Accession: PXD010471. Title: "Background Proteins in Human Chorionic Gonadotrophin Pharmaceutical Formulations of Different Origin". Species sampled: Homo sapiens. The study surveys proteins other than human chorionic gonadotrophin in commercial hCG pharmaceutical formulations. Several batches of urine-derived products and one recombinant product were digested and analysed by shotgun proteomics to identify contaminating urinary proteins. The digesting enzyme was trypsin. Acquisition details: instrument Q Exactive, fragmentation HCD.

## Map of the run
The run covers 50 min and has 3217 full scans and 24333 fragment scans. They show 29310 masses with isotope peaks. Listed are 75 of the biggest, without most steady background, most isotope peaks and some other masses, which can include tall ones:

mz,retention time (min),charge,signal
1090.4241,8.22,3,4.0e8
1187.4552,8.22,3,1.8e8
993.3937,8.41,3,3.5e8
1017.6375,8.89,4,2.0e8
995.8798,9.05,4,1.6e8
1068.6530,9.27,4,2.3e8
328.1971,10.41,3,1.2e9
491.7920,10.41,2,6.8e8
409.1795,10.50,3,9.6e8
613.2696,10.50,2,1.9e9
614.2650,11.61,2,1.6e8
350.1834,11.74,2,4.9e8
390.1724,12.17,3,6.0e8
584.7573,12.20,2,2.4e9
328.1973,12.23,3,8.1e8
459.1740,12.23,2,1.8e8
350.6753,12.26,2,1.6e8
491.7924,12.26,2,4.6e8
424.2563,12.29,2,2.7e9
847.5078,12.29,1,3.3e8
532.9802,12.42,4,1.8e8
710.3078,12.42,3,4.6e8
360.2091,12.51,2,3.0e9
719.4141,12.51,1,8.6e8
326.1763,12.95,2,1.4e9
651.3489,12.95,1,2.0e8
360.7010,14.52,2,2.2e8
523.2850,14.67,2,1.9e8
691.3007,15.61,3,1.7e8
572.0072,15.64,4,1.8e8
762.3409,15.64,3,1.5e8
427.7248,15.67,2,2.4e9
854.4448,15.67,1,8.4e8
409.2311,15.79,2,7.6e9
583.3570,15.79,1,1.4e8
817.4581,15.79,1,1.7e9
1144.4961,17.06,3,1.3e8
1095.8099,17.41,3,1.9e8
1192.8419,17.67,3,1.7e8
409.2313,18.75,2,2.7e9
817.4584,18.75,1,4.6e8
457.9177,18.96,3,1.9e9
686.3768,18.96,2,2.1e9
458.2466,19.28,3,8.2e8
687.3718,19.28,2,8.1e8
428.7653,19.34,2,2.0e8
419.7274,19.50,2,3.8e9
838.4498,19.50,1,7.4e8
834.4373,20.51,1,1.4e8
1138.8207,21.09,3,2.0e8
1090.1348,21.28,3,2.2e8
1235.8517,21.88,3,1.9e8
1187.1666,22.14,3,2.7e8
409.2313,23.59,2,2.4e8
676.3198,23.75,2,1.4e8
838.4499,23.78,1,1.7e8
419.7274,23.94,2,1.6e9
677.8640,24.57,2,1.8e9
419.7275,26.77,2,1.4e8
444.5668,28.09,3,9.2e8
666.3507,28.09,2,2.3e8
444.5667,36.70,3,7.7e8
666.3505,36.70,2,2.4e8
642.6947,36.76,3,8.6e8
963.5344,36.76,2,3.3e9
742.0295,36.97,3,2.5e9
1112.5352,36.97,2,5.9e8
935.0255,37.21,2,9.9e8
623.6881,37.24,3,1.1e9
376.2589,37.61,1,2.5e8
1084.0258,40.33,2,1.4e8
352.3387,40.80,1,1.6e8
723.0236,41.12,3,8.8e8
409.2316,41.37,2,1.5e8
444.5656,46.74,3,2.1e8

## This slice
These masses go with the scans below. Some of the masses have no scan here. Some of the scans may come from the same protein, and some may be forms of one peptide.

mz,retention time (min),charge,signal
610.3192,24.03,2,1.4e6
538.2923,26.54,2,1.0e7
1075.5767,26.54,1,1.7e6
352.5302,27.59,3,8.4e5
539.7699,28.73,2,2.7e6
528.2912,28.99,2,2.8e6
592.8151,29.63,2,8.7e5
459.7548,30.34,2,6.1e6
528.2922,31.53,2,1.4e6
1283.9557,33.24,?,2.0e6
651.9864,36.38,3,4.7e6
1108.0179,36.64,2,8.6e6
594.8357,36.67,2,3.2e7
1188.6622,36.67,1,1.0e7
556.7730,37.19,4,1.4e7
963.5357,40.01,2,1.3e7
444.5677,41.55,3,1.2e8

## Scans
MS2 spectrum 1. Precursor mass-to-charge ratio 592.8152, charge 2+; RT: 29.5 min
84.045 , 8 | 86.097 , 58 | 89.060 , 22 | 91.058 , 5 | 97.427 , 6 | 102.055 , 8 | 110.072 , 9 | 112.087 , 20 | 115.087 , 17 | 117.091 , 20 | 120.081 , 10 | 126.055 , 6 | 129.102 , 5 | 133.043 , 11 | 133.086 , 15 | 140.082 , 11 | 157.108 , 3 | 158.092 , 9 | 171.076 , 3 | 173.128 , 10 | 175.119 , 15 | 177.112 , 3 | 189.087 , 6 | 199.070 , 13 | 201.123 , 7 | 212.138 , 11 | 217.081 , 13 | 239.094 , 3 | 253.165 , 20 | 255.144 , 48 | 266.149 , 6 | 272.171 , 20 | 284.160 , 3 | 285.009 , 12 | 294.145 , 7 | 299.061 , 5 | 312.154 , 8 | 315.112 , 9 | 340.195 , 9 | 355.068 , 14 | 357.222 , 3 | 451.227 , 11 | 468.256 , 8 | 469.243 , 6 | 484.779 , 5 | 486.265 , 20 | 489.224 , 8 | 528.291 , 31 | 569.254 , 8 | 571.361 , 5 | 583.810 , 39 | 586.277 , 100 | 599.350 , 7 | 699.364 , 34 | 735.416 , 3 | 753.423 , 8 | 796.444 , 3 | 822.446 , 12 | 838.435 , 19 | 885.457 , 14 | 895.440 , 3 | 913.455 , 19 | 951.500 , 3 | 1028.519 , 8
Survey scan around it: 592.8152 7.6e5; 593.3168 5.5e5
Sequences that fit:
1) ESIRLPGC[+57.0215]PR [secure, 99%]
Peak identities: y5 586.28, immonium L/I 86.10, y2-NH3 255.14, precursor-H2O^2 583.81, y6 699.36, y9^2 528.29, b4 486.27, y2 272.17, immonium R-NH3 112.09, y7-NH3 838.44, b8 913.46, y1 175.12, a8 885.46, b2 217.08, b2-H2O 199.07, immonium C(cam) 133.04, int SI-CO 173.13, y1-NH3 158.09, b6-NH3^2 340.20, int PGC[+57.0215] 315.11, a1 102.06, y4 489.22, immonium E-H2O 84.05, b4-H2O 468.26, b7 753.42, b3-H2O 312.15, y5-NH3 569.25, int SI 201.12, b5 599.35, b4-NH3 469.24, a2 189.09, y8^2 484.78, b7-H2O 735.42, int SIR 357.22, b8-H2O 895.44, y1-H2O 157.11

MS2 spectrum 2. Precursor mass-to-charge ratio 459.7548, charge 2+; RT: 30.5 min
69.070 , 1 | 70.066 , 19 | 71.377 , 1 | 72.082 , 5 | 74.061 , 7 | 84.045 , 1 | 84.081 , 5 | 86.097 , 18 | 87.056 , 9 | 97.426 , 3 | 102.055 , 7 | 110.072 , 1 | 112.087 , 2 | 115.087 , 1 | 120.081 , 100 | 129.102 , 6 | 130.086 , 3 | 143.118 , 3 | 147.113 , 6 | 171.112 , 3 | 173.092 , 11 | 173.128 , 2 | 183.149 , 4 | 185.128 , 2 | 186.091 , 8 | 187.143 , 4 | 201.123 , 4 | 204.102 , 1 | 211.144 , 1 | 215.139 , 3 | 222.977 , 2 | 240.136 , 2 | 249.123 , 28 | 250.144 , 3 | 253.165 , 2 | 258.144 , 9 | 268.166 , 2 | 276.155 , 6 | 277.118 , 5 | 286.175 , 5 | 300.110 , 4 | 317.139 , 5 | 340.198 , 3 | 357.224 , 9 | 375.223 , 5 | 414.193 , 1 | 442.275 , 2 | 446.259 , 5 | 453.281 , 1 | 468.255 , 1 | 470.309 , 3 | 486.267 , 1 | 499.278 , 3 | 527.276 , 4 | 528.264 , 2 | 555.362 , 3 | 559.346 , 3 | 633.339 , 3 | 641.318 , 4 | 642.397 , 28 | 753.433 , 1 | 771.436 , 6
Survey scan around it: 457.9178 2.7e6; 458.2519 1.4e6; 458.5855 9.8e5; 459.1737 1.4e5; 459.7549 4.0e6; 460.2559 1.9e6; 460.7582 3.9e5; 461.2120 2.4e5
Sequences that fit:
1) FESIRLPG [secure, 99%]
Peak identities: immonium F 120.08, a2 249.12, y6 642.40, immonium P 70.07, immonium L/I 86.10, y2 173.09, int SIR 357.22, immonium E 102.06, y7 771.44, y3 286.18, b2 277.12, int LP-CO 183.15, int SI 201.12, y5 555.36, b5 633.34, int SIRL 470.31, y4 442.28, immonium R-NH3 112.09, int SI-CO 173.13, y3-H2O 268.17, y7-H2O 753.43, immonium E-H2O 84.05, int ESIR 486.27, int LP 211.14

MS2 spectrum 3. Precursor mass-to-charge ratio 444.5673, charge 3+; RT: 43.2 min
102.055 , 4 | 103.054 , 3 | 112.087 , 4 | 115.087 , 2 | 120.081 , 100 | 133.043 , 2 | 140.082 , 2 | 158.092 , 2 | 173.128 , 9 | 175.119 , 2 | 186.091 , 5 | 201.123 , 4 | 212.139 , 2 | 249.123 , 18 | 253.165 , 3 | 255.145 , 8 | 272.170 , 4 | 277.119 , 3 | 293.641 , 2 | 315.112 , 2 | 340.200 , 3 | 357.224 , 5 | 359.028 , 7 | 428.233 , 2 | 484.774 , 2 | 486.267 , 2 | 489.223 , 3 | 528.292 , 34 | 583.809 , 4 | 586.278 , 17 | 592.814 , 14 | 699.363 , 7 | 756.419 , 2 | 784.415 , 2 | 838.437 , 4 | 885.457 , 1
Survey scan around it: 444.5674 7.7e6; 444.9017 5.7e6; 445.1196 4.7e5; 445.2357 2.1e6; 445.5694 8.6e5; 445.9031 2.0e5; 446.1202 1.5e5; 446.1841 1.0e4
Compared with scan 1, this peptide measures about 147.06 Da heavier. Shared peaks include scan 1's y1, y2, y4, y5, y6, y8^2 and y9^2.
Sequences that fit:
1) FESIRLPGC[+57.0215]PR [secure, 99%]
Peak identities: immonium F 120.08, y9^2 528.29, a2 249.12, y5 586.28, y10^2 592.81, int SI-CO 173.13, y2-NH3 255.15, y6 699.36, int SIR 357.22, int SI 201.12, immonium E 102.06, y7-NH3 838.44, y2 272.17, y10-H2O^2 583.81, immonium R-NH3 112.09, b2 277.12, y4 489.22, y8^2 484.77, y1 175.12, y7^2 428.23, y5^2 293.64, int ESIR 486.27, immonium C(cam) 133.04, int PGC[+57.0215] 315.11, y1-NH3 158.09

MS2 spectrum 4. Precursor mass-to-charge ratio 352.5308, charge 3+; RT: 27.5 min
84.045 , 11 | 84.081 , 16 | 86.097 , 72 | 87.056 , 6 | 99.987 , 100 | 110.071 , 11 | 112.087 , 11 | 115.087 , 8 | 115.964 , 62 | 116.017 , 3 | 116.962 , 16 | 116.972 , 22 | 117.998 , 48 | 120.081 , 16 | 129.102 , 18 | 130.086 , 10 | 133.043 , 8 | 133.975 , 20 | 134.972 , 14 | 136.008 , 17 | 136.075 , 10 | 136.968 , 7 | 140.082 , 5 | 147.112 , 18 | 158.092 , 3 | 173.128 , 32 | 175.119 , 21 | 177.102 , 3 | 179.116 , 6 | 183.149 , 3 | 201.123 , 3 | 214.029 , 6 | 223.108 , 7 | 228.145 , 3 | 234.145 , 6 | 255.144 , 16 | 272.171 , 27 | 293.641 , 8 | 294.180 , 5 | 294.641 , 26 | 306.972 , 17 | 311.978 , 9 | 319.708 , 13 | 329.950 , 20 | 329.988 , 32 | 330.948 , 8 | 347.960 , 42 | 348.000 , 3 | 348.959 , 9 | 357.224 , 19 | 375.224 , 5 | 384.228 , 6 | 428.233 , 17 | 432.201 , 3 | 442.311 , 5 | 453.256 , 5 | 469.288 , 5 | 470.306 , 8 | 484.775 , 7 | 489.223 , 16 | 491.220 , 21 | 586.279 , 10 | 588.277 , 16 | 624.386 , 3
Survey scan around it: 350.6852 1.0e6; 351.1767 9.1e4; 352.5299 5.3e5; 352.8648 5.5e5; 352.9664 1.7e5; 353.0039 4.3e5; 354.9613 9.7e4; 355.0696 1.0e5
Relative to scan 1, the neutral mass is about 129.05 Da lighter. Recurring here: that scan's y1, y2, y4, y5 and y8^2. Shifted by that mass: that scan's b4 to 357.22 (b3 here), b5 to 470.31 (b4 here), b7 to 624.39 (b6 here).
Sequences that fit:
1) SIRLPGC[+57.0215]PR [secure, 99%]
Peak identities: immonium L/I 86.10, a2 173.13, y2 272.17, y1 175.12, b3 357.22, y7^2 428.23, y2-NH3 255.14, y4 489.22, immonium R-NH3 112.09, y5 586.28, immonium C(cam) 133.04, b4 470.31, y5^2 293.64, y8^2 484.78, b3^2 179.12, a4 442.31, y1-NH3 158.09, b6 624.39, b2 201.12, y3 432.20

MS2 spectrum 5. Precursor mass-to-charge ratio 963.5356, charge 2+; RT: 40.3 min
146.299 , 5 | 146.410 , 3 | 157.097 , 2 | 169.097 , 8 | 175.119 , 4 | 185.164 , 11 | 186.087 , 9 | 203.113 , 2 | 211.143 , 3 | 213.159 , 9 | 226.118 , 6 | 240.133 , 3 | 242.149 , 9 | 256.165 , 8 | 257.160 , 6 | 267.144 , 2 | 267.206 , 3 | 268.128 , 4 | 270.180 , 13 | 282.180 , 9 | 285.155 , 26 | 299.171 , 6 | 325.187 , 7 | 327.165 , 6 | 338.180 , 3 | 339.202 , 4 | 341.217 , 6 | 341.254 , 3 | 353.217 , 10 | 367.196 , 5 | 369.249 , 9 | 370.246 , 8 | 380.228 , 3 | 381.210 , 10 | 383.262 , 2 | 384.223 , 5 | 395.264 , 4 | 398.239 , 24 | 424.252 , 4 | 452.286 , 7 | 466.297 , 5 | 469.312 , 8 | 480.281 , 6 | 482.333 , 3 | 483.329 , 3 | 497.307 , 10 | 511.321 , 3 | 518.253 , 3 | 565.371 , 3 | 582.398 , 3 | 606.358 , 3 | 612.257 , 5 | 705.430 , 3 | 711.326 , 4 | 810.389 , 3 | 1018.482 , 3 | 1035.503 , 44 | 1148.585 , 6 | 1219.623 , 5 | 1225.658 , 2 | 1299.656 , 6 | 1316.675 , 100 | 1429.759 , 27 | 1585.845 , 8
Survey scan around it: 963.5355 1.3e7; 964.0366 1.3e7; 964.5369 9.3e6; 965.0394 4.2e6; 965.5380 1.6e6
Sequences that fit:
1) VLQGVLPALPQVVC[+57.0215]NYR [secure, 99%]
Peak identities: y11 1316.68, y8 1035.50, y12 1429.76, int QGV 285.16, b4 398.24, int GVL 270.18, a2 185.16, b4-NH3 381.21, b5 497.31, int LQ 242.15, b2 213.16, int LPA 282.18, int QG 186.09, a4 370.25, int PA 169.10, a5 469.31, y14 1585.85, int PQV 325.19, int LQG 299.17, y9 1148.59, b5-NH3 480.28, b3 341.22, y11-NH3 1299.66, int PQ 226.12, y10 1219.62, y4 612.26, int LPQ 339.20, int LPAL 395.26, y5 711.33, y1 175.12, int PQVV 424.25, y8-NH3 1018.48, int PALPQV 606.36, y6 810.39, b4-H2O 380.23, y8^2 518.25, int LP 211.14, y2 338.18, int GV 157.10

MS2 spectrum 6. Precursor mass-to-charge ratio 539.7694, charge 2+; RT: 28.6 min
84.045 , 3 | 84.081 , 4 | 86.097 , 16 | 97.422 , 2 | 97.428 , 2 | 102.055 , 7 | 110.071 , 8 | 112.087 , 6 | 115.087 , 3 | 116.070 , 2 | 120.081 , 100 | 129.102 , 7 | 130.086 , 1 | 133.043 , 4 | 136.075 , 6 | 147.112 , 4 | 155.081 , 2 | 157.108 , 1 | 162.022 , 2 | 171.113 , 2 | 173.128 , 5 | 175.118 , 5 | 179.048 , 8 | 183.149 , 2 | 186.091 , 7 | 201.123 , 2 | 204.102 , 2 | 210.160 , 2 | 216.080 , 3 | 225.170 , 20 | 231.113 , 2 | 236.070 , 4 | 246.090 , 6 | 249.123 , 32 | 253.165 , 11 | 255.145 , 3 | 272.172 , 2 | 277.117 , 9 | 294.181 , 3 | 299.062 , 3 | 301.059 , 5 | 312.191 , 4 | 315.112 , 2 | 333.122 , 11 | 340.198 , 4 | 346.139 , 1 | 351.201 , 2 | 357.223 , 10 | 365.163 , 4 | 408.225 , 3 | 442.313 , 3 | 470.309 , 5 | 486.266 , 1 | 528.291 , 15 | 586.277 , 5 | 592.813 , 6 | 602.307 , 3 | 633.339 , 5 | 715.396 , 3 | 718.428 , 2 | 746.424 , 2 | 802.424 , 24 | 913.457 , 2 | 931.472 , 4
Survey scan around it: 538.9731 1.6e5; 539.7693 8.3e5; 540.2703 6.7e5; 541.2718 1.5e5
Against scan 2, the neutral mass is about 160.03 Da heavier. Recurring here: that scan's b2 and b5. Shifted by that mass: scan 2's y2 to 333.12 (y3 here), y4 to 602.31 (y5 here), y5 to 715.40 (y6 here), y6 to 802.42 (y7 here), y7 to 931.47 (y8 here).
Sequences that fit:
1) FESIRLPGC[+57.0215] [secure, 99%]
Peak identities: immonium F 120.08, a2 249.12, y7 802.42, immonium L/I 86.10, y3 333.12, int SIR 357.22, b2 277.12, y1 179.05, immonium E 102.06, immonium R-NH3 112.09, int SI-CO 173.13, b5 633.34, int SIRL 470.31, immonium C(cam) 133.04, y2 236.07, y8 931.47, y5 602.31, y6 715.40, immonium E-H2O 84.05, int SI 201.12, int PG 155.08, y3-H2O 315.11, b6 746.42, y8-H2O 913.46, a6 718.43, int ESIR 486.27, b3-H2O 346.14

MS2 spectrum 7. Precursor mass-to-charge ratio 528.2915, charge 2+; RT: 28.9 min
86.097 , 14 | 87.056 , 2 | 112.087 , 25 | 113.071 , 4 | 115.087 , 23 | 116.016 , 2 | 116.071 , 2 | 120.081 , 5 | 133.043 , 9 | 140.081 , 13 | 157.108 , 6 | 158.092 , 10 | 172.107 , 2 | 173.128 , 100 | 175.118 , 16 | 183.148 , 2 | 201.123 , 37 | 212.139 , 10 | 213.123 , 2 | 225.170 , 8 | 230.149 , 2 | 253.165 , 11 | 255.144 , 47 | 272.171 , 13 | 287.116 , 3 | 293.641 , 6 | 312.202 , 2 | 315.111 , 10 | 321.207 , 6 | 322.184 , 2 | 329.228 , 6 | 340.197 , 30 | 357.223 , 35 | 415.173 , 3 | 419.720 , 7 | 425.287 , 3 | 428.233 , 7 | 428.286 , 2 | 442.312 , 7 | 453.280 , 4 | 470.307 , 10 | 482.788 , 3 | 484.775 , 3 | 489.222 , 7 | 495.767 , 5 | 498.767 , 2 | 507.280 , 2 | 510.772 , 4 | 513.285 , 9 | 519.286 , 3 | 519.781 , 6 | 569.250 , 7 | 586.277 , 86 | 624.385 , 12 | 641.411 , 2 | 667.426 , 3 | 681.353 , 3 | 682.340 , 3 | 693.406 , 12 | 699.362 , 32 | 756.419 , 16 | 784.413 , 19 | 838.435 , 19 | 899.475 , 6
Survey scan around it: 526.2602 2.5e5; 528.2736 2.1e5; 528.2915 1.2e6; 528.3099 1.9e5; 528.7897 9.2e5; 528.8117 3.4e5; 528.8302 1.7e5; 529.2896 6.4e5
Same neutral mass as scan 4, in a different charge state. Recurring here: that scan's b6, y1, y2, y4, y5, y5^2, y7^2 and y8^2.
Sequences that fit:
1) SIRLPGC[+57.0215]PR [secure, 99%]
Peak identities: a2 173.13, y5 586.28, y2-NH3 255.14, b2 201.12, b3 357.22, y6 699.36, b3-NH3 340.20, immonium R-NH3 112.09, b7 784.41, y7-NH3 838.44, y1 175.12, a7 756.42, immonium L/I 86.10, y2 272.17, b6 624.39, b4 470.31, y1-NH3 158.09, int PGC[+57.0215] 315.11, immonium C(cam) 133.04, y4 489.22, y7^2 428.23, a4 442.31, y7-NH3^2 419.72, y5-NH3 569.25, y1-H2O 157.11, y5^2 293.64, precursor-NH3^2 519.78, a3 329.23, b4-NH3 453.28, precursor-H2O^2 519.29, y3-NH3 415.17, y8^2 484.78

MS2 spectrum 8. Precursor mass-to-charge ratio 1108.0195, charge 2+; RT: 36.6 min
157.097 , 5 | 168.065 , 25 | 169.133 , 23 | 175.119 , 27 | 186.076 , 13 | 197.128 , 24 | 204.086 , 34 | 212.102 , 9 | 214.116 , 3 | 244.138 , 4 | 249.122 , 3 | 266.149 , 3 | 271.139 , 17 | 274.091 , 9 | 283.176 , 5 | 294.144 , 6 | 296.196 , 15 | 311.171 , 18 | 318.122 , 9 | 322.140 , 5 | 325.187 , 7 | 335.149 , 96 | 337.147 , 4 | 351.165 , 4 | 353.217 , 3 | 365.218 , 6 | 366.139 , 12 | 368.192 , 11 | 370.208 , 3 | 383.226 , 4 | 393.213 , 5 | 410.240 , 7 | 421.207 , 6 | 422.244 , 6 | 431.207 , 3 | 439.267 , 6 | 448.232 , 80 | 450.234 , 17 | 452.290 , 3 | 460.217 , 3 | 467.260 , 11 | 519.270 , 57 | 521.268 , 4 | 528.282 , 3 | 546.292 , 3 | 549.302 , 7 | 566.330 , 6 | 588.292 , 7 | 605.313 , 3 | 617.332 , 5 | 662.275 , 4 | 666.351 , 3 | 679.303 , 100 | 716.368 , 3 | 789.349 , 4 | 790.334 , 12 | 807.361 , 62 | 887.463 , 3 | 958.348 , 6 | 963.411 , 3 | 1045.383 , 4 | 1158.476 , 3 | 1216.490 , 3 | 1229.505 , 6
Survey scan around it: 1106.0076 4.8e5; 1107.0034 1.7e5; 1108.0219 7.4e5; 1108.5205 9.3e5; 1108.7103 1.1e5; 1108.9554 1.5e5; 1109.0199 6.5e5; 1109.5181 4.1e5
Sequences that fit:
1) GVNPVVSYAVALSC[+47.9847]QC[+57.0215]ALC[+57.0215]R [probable, 90%]
Peak identities: y5 679.30, y2 335.15, y3 448.23, y6 807.36, y4 519.27, y1 175.12, int PV 197.13, int PV-CO 169.13, int VNP 311.17, b5-NH3 450.23, b3 271.14, int PVV 296.20, y6-NH3 790.33, b4 368.19, b5 467.26, y2-NH3 318.12, int NP 212.10, b6-NH3 549.30, int VNPV 410.24, b6 566.33, a5 439.27, y7 958.35, y10 1229.51, int VSYA 421.21, int PVVSYA 617.33, b2 157.10, int SYA 322.14, y5-NH3 662.28, b4-NH3 351.17, y8 1045.38, int PVVS 383.23, y9 1158.48, b9 887.46, int VN 214.12, y3-NH3 431.21, int PVVSY 546.29

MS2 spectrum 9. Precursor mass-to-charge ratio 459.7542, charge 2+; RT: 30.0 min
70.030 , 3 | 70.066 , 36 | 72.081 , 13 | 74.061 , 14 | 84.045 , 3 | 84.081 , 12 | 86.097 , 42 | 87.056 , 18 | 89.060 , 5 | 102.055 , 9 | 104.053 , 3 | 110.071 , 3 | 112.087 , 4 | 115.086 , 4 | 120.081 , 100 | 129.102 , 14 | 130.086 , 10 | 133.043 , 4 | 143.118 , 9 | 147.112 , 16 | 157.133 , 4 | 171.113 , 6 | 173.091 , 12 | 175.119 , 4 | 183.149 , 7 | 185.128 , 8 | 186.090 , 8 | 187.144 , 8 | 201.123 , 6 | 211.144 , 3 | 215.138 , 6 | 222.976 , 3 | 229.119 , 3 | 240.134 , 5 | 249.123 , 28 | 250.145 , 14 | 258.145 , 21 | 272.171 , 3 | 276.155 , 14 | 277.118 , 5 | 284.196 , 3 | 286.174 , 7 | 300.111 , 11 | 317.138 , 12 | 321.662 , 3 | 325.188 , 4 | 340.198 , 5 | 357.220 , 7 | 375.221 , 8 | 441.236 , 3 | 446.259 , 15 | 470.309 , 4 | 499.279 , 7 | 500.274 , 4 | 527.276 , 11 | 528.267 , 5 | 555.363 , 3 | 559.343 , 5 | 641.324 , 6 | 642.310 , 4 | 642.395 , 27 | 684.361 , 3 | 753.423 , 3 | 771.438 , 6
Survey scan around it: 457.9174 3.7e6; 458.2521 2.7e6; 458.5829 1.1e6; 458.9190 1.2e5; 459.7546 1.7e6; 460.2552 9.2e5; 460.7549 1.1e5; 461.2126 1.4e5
Same precursor as scan 2. Recurring here: scan 2's b2, y2, y3, y5, y6 and y7.
Sequences that fit:
1) FESIRLPG [uncertain, 60%]
Peak identities: immonium F 120.08, immonium L/I 86.10, immonium P 70.07, a2 249.12, y6 642.40, y2 173.09, immonium E 102.06, int LP-CO 183.15, y3 286.17, int SI 201.12, y7 771.44, b2 277.12, immonium R-NH3 112.09, int SIRL 470.31, immonium E-H2O 84.05, y7-H2O 753.42, y5 555.36, int LP 211.14

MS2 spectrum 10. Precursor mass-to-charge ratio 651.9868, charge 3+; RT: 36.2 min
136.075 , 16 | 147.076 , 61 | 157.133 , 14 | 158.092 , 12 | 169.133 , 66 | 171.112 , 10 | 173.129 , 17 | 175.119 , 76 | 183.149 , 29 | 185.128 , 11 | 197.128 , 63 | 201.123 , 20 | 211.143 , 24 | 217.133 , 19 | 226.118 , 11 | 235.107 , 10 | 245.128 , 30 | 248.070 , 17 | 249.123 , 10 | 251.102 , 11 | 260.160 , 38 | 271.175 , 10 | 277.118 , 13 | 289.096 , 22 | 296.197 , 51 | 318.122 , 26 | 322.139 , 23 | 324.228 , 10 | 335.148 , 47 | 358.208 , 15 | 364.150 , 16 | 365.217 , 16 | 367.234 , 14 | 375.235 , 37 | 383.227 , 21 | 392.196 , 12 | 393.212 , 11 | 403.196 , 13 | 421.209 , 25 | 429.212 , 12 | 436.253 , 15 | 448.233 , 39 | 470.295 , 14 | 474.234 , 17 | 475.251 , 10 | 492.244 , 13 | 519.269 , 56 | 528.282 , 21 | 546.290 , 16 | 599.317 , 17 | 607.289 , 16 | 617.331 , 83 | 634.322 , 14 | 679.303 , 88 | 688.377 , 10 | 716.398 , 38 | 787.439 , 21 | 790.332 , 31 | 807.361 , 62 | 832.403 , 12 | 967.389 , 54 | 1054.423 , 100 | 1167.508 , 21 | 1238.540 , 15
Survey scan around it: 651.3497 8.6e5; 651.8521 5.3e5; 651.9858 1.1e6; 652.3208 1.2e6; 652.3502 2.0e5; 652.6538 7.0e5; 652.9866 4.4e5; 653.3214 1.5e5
Compared with scan 8, this peptide measures about 261.09 Da lighter. The peaks in common include scan 8's y1, y2, y3, y4, y5 and y6.
Sequences that fit:
1) PVVSYAVALSC[+57.0215]QC[+57.0215]ALC[+57.0215]R [secure, 99%]
Peak identities: y8 1054.42, y5 679.30, b6 617.33, y1 175.12, a2 169.13, b2 197.13, y6 807.36, y4 519.27, y7 967.39, b3 296.20, y2 335.15, y3 448.23, b7 716.40, y6-NH3 790.33, y2-NH3 318.12, int VSYA 421.21, int SYA 322.14, int C[+57.0215]Q 289.10, b8 787.44, y9 1167.51, b5-H2O 528.28, b4 383.23, int LS 201.12, int LS-CO 173.13, b6-H2O 599.32, int SC[+57.0215] 248.07, b5 546.29, b4-H2O 365.22, immonium Y 136.08, y10 1238.54, int AL-CO 157.13, y1-NH3 158.09, int AL 185.13, int SY 251.10, int YA 235.11, int AV 171.11

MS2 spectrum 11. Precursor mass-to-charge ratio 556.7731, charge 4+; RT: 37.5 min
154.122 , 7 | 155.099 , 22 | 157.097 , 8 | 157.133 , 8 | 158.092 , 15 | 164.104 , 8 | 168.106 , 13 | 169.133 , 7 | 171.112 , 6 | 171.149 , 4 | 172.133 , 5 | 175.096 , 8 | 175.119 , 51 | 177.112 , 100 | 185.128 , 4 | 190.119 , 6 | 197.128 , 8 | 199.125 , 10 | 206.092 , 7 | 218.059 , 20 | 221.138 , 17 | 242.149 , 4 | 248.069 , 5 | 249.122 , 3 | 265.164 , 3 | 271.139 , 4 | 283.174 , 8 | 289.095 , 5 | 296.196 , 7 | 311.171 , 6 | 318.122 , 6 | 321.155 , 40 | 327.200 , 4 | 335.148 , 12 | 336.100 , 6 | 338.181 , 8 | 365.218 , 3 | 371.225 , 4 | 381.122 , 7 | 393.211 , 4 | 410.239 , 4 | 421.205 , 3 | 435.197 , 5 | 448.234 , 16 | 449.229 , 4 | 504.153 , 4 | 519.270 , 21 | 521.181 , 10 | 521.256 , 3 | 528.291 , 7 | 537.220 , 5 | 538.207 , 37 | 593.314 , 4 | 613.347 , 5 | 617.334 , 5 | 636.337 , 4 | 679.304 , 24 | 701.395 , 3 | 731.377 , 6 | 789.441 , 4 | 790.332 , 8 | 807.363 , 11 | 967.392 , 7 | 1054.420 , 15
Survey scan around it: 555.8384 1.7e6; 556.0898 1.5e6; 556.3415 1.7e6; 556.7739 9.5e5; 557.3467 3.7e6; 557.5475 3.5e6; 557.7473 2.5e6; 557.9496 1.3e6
Compared with scan 8, this peptide measures about 9.04 Da heavier. Recurring here: scan 8's b2, b3, y1, y2, y3, y4, y5 and y6. Shifted by that mass: that scan's y7 to 967.39, y8 to 1054.42.
Sequences that fit:
1) GVNPVVSYAVALSC[+57.0215]QC[+57.0215]ALC[+57.0215]R [secure, 99%]
Peak identities: y1 175.12, y5 679.30, y4 519.27, y3 448.23, y1-NH3 158.09, y8 1054.42, y2 335.15, y6 807.36, b2 157.10, y6-NH3 790.33, y7 967.39, int PVV 296.20, int VNP 311.17, y2-NH3 318.12, int VALS 371.23, int AVA 242.15, b3 271.14, b7-NH3 636.34, int VNPV 410.24, int VSYA 421.21

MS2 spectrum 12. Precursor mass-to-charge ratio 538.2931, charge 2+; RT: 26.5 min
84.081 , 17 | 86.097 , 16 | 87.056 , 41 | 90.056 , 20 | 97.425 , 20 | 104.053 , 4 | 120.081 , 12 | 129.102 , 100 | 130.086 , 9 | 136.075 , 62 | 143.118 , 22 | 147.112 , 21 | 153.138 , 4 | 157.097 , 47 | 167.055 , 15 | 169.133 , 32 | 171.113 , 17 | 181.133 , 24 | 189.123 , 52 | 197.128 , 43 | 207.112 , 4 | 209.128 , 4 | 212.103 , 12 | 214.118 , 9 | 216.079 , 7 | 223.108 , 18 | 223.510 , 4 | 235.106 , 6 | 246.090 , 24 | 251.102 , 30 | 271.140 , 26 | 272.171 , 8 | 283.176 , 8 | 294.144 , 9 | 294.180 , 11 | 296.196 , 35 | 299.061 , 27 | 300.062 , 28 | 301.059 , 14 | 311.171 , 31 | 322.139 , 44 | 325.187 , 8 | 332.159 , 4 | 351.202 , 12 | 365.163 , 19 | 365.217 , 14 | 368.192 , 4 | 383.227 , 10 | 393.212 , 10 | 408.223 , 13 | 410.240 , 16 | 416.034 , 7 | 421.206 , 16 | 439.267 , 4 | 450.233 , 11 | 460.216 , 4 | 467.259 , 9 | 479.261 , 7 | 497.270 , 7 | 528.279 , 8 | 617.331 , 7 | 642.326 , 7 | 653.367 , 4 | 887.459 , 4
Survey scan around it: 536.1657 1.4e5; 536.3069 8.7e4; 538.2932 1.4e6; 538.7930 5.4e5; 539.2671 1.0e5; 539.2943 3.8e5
Compared with scan 8, this peptide measures about 1139.45 Da lighter. Recurring here: that scan's b2, b3, b4, b5 and b9. Moved by the same mass: that scan's y10 to 90.06 (y1 here).
Sequences that fit:
1) GVNPVVSYAVA [secure, 99%]
Peak identities: a2 129.10, immonium Y 136.08, y2 189.12, b2 157.10, int SYA 322.14, immonium N 87.06, int PVV 296.20, int VNP 311.17, b3 271.14, y1 90.06, y2-H2O 171.11, int VNPV 410.24, int VSYA 421.21, b5-NH3 450.23, int PVVS 383.23, b5 467.26, int PVVSYA 617.33, b4 368.19, a5 439.27, b9 887.46, b7 653.37

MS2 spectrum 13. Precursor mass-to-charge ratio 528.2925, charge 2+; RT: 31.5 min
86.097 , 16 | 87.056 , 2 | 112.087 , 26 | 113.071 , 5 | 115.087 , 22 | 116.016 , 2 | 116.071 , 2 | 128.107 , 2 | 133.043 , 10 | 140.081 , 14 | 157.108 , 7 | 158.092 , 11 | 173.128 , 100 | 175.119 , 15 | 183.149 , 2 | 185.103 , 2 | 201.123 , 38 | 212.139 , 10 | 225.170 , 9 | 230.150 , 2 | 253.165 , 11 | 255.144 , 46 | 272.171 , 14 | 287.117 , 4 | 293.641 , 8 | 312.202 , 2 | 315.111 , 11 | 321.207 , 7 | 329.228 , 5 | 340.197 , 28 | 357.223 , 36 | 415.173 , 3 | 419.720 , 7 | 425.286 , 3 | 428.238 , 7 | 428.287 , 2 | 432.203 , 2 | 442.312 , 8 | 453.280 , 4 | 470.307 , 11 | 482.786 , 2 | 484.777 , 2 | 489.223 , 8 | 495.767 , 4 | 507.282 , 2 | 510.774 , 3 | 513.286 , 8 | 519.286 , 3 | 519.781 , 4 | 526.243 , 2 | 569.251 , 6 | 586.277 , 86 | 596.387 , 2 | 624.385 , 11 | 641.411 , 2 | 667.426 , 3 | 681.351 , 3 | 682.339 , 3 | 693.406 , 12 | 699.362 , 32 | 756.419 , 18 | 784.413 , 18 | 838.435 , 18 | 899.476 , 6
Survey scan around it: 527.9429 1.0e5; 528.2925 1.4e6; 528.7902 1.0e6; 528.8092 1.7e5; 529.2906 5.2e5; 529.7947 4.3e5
Same neutral mass as scan 4, at another charge, but 4 min later. Recurring here: scan 4's y1, y2, y3, y4, y5, y5^2, y7^2 and y8^2.
Sequences that fit:
1) SIRLPGC[+57.0215]PR [secure, 99%]
Peak identities: a2 173.13, y5 586.28, y2-NH3 255.14, b2 201.12, b3 357.22, y6 699.36, b3-NH3 340.20, immonium R-NH3 112.09, y7-NH3 838.44, b7 784.41, a7 756.42, immonium L/I 86.10, y1 175.12, y2 272.17, b6 624.39, int PGC[+57.0215] 315.11, y1-NH3 158.09, b4 470.31, immonium C(cam) 133.04, y5^2 293.64, y4 489.22, a4 442.31, y7^2 428.24, y1-H2O 157.11, y7-NH3^2 419.72, y5-NH3 569.25, a3 329.23, b4-NH3 453.28, precursor-NH3^2 519.78, y6-NH3 682.34, y3-NH3 415.17, precursor-H2O^2 519.29, a6 596.39, y3 432.20, y8^2 484.78

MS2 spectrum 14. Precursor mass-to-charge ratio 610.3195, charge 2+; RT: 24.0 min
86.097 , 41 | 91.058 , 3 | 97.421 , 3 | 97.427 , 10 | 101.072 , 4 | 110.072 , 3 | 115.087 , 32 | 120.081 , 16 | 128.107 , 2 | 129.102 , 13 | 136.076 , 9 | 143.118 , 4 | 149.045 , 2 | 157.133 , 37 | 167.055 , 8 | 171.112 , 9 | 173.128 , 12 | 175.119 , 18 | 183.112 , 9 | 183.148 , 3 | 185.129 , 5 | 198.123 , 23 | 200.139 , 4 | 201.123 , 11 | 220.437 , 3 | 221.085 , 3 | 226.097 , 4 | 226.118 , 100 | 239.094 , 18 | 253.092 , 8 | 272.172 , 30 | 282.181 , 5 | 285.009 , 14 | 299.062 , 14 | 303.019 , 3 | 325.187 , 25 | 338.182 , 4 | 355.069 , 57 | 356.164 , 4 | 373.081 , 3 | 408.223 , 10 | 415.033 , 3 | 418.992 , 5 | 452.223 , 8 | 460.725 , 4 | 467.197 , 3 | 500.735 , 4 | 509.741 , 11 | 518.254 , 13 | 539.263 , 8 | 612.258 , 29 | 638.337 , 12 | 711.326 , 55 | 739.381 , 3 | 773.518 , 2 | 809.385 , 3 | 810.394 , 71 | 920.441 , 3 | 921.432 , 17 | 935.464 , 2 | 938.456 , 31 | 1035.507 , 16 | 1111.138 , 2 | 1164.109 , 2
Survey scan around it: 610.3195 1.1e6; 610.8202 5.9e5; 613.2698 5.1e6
Compared with scan 5, this peptide measures about 706.43 Da lighter. Shared peaks include that scan's y1, y2, y4, y5, y6, y8 and y8^2.
Sequences that fit:
1) ALPQVVC[+57.0215]NYR [secure, 99%]
Peak identities: int PQ 226.12, y6 810.39, y5 711.33, immonium L/I 86.10, a2 157.13, y7 938.46, y4 612.26, int PQV 325.19, int PQ-CO 198.12, y1 175.12, y7-NH3 921.43, y8 1035.51, y8^2 518.25, y8-NH3^2 509.74, immonium Y 136.08, y3 452.22, b2 185.13, b3 282.18, y2 338.18, y5^2 356.16, immonium Q 101.07

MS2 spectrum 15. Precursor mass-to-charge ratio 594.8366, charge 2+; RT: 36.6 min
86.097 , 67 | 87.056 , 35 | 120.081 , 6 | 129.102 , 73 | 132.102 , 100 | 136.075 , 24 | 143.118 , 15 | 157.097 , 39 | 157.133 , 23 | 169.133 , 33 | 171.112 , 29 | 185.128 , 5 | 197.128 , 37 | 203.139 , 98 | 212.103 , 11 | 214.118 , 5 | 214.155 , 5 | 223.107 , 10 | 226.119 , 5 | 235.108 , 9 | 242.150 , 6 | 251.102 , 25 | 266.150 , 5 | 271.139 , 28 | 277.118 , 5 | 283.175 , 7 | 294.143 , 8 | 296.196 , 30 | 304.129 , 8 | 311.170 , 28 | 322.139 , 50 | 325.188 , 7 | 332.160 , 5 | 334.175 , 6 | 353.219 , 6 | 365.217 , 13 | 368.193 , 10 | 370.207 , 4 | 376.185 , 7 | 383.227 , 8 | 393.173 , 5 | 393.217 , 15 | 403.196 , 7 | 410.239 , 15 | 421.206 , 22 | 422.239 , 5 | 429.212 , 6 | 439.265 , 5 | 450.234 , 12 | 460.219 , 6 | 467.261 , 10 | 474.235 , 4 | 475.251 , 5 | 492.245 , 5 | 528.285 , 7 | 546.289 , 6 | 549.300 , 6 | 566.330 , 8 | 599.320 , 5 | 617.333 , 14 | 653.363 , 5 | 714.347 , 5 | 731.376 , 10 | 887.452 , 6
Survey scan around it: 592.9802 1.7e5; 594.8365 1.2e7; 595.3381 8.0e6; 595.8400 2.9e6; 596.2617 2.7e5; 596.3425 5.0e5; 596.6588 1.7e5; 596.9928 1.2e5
Compared with scan 12, this peptide measures about 113.09 Da heavier. Recurring here: that scan's b2, b3, b4, b5 and b7. Moved by the same mass: that scan's y1 to 203.14 (y2 here).
Sequences that fit:
1) GVNPVVSYAVAL [secure, 99%]
Peak identities: y1 132.10, y2 203.14, a2 129.10, immonium L/I 86.10, int SYA 322.14, b2 157.10, int PV 197.13, immonium N 87.06, int PV-CO 169.13, int PVV 296.20, int AV 171.11, int VNP 311.17, b3 271.14, int SY 251.10, immonium Y 136.08, int VSYA 421.21, int VNPV 410.24, int AV-CO 143.12, int PVVSYA 617.33, b5-NH3 450.23, int NP 212.10, b4 368.19, int SY-CO 223.11, b5 467.26, int YA 235.11, int SYA-H2O 304.13, b6 566.33, int PVVS 383.23, int YAV 334.18, int PVVSY 546.29, b6-NH3 549.30, int AVA 242.15, y2-H2O 185.13, int VN 214.12, a5 439.27, b7 653.36

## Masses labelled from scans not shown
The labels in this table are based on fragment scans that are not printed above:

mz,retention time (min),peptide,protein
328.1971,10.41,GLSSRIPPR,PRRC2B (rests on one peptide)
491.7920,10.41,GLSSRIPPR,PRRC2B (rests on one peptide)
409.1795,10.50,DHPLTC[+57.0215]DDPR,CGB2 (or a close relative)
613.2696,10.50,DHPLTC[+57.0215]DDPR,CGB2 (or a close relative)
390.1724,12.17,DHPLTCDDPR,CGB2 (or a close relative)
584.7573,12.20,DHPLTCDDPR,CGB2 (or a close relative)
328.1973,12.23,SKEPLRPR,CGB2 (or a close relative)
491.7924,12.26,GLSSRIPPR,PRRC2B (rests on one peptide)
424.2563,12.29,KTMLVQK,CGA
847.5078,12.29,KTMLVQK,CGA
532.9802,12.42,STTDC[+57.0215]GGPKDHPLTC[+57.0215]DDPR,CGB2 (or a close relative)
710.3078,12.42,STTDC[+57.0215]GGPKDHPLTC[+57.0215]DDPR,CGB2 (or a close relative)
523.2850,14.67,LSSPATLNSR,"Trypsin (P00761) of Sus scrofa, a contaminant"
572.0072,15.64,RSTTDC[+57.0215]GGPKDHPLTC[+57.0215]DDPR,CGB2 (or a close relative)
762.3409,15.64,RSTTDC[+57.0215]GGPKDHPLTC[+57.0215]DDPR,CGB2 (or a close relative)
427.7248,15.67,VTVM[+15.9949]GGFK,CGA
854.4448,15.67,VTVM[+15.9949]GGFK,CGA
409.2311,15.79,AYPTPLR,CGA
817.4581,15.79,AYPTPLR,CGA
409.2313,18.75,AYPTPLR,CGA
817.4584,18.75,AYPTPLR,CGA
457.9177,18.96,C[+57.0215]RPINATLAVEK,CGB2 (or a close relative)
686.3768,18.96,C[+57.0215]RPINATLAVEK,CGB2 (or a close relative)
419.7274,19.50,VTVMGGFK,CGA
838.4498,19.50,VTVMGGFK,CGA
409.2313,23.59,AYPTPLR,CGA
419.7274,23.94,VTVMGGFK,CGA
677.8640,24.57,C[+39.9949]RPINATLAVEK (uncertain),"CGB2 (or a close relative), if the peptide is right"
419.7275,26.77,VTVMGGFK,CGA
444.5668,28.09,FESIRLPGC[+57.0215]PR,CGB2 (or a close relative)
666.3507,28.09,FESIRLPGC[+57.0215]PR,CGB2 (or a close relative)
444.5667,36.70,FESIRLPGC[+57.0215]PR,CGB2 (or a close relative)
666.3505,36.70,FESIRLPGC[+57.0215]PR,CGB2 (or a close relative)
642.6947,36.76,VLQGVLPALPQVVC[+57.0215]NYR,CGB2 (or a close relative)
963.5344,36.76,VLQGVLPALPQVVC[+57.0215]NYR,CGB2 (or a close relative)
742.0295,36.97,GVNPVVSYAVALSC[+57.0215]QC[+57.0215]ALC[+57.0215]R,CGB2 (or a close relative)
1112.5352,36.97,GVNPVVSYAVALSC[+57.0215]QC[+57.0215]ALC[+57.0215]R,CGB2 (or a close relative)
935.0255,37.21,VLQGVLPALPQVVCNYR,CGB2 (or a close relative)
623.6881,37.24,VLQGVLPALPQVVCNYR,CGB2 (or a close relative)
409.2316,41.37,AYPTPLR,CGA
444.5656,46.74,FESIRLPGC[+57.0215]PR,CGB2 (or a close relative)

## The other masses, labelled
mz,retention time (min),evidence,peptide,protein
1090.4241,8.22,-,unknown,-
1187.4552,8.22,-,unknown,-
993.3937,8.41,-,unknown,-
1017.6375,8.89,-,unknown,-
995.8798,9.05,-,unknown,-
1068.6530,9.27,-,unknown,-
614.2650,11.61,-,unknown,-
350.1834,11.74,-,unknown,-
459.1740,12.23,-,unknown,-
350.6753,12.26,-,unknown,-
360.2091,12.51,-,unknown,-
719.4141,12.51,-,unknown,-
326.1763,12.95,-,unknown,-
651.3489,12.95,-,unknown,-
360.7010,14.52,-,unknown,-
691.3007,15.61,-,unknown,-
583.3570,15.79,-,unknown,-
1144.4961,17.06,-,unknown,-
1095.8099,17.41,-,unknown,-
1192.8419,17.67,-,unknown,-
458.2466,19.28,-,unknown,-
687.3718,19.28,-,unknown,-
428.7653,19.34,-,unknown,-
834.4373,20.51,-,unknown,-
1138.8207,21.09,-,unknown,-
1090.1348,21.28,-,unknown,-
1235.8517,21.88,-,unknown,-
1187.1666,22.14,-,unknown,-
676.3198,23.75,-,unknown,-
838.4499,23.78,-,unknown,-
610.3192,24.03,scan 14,ALPQVVC[+57.0215]NYR,CGB2 (or a close relative)
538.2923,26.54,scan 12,GVNPVVSYAVA,CGB2 (or a close relative)
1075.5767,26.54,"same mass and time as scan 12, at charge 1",GVNPVVSYAVA,CGB2 (or a close relative)
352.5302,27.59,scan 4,SIRLPGC[+57.0215]PR,CGB2 (or a close relative)
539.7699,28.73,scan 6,FESIRLPGC[+57.0215],CGB2 (or a close relative)
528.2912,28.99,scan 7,SIRLPGC[+57.0215]PR,CGB2 (or a close relative)
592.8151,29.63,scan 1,ESIRLPGC[+57.0215]PR,CGB2 (or a close relative)
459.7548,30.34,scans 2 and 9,FESIRLPG,CGB2 (or a close relative)
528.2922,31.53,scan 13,SIRLPGC[+57.0215]PR,CGB2 (or a close relative)
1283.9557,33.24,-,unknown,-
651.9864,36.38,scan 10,PVVSYAVALSC[+57.0215]QC[+57.0215]ALC[+57.0215]R,CGB2 (or a close relative)
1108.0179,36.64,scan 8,GVNPVVSYAVALSC[+47.9847]QC[+57.0215]ALC[+57.0215]R,CGB2 (or a close relative)
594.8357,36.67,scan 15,GVNPVVSYAVAL,CGB2 (or a close relative)
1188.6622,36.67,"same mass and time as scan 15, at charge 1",GVNPVVSYAVAL,CGB2 (or a close relative)
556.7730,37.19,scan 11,GVNPVVSYAVALSC[+57.0215]QC[+57.0215]ALC[+57.0215]R,CGB2 (or a close relative)
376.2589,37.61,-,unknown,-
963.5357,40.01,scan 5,VLQGVLPALPQVVC[+57.0215]NYR,CGB2 (or a close relative)
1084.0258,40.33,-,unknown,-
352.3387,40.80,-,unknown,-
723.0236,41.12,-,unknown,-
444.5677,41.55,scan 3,FESIRLPGC[+57.0215]PR,CGB2 (or a close relative)

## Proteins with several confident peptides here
- Scans 1, 2, 3, 4, 5, 6, 7, 8, 10, 11, 12, 13, 14 and 15: 11 peptides of Choriogonadotropin subunit beta variant 2 (CGB2, Q6NT52). These scans cover residues 62-78 and 82-112 of its 163 residues. Each could also come from a close relative. Scan 9 may belong here too.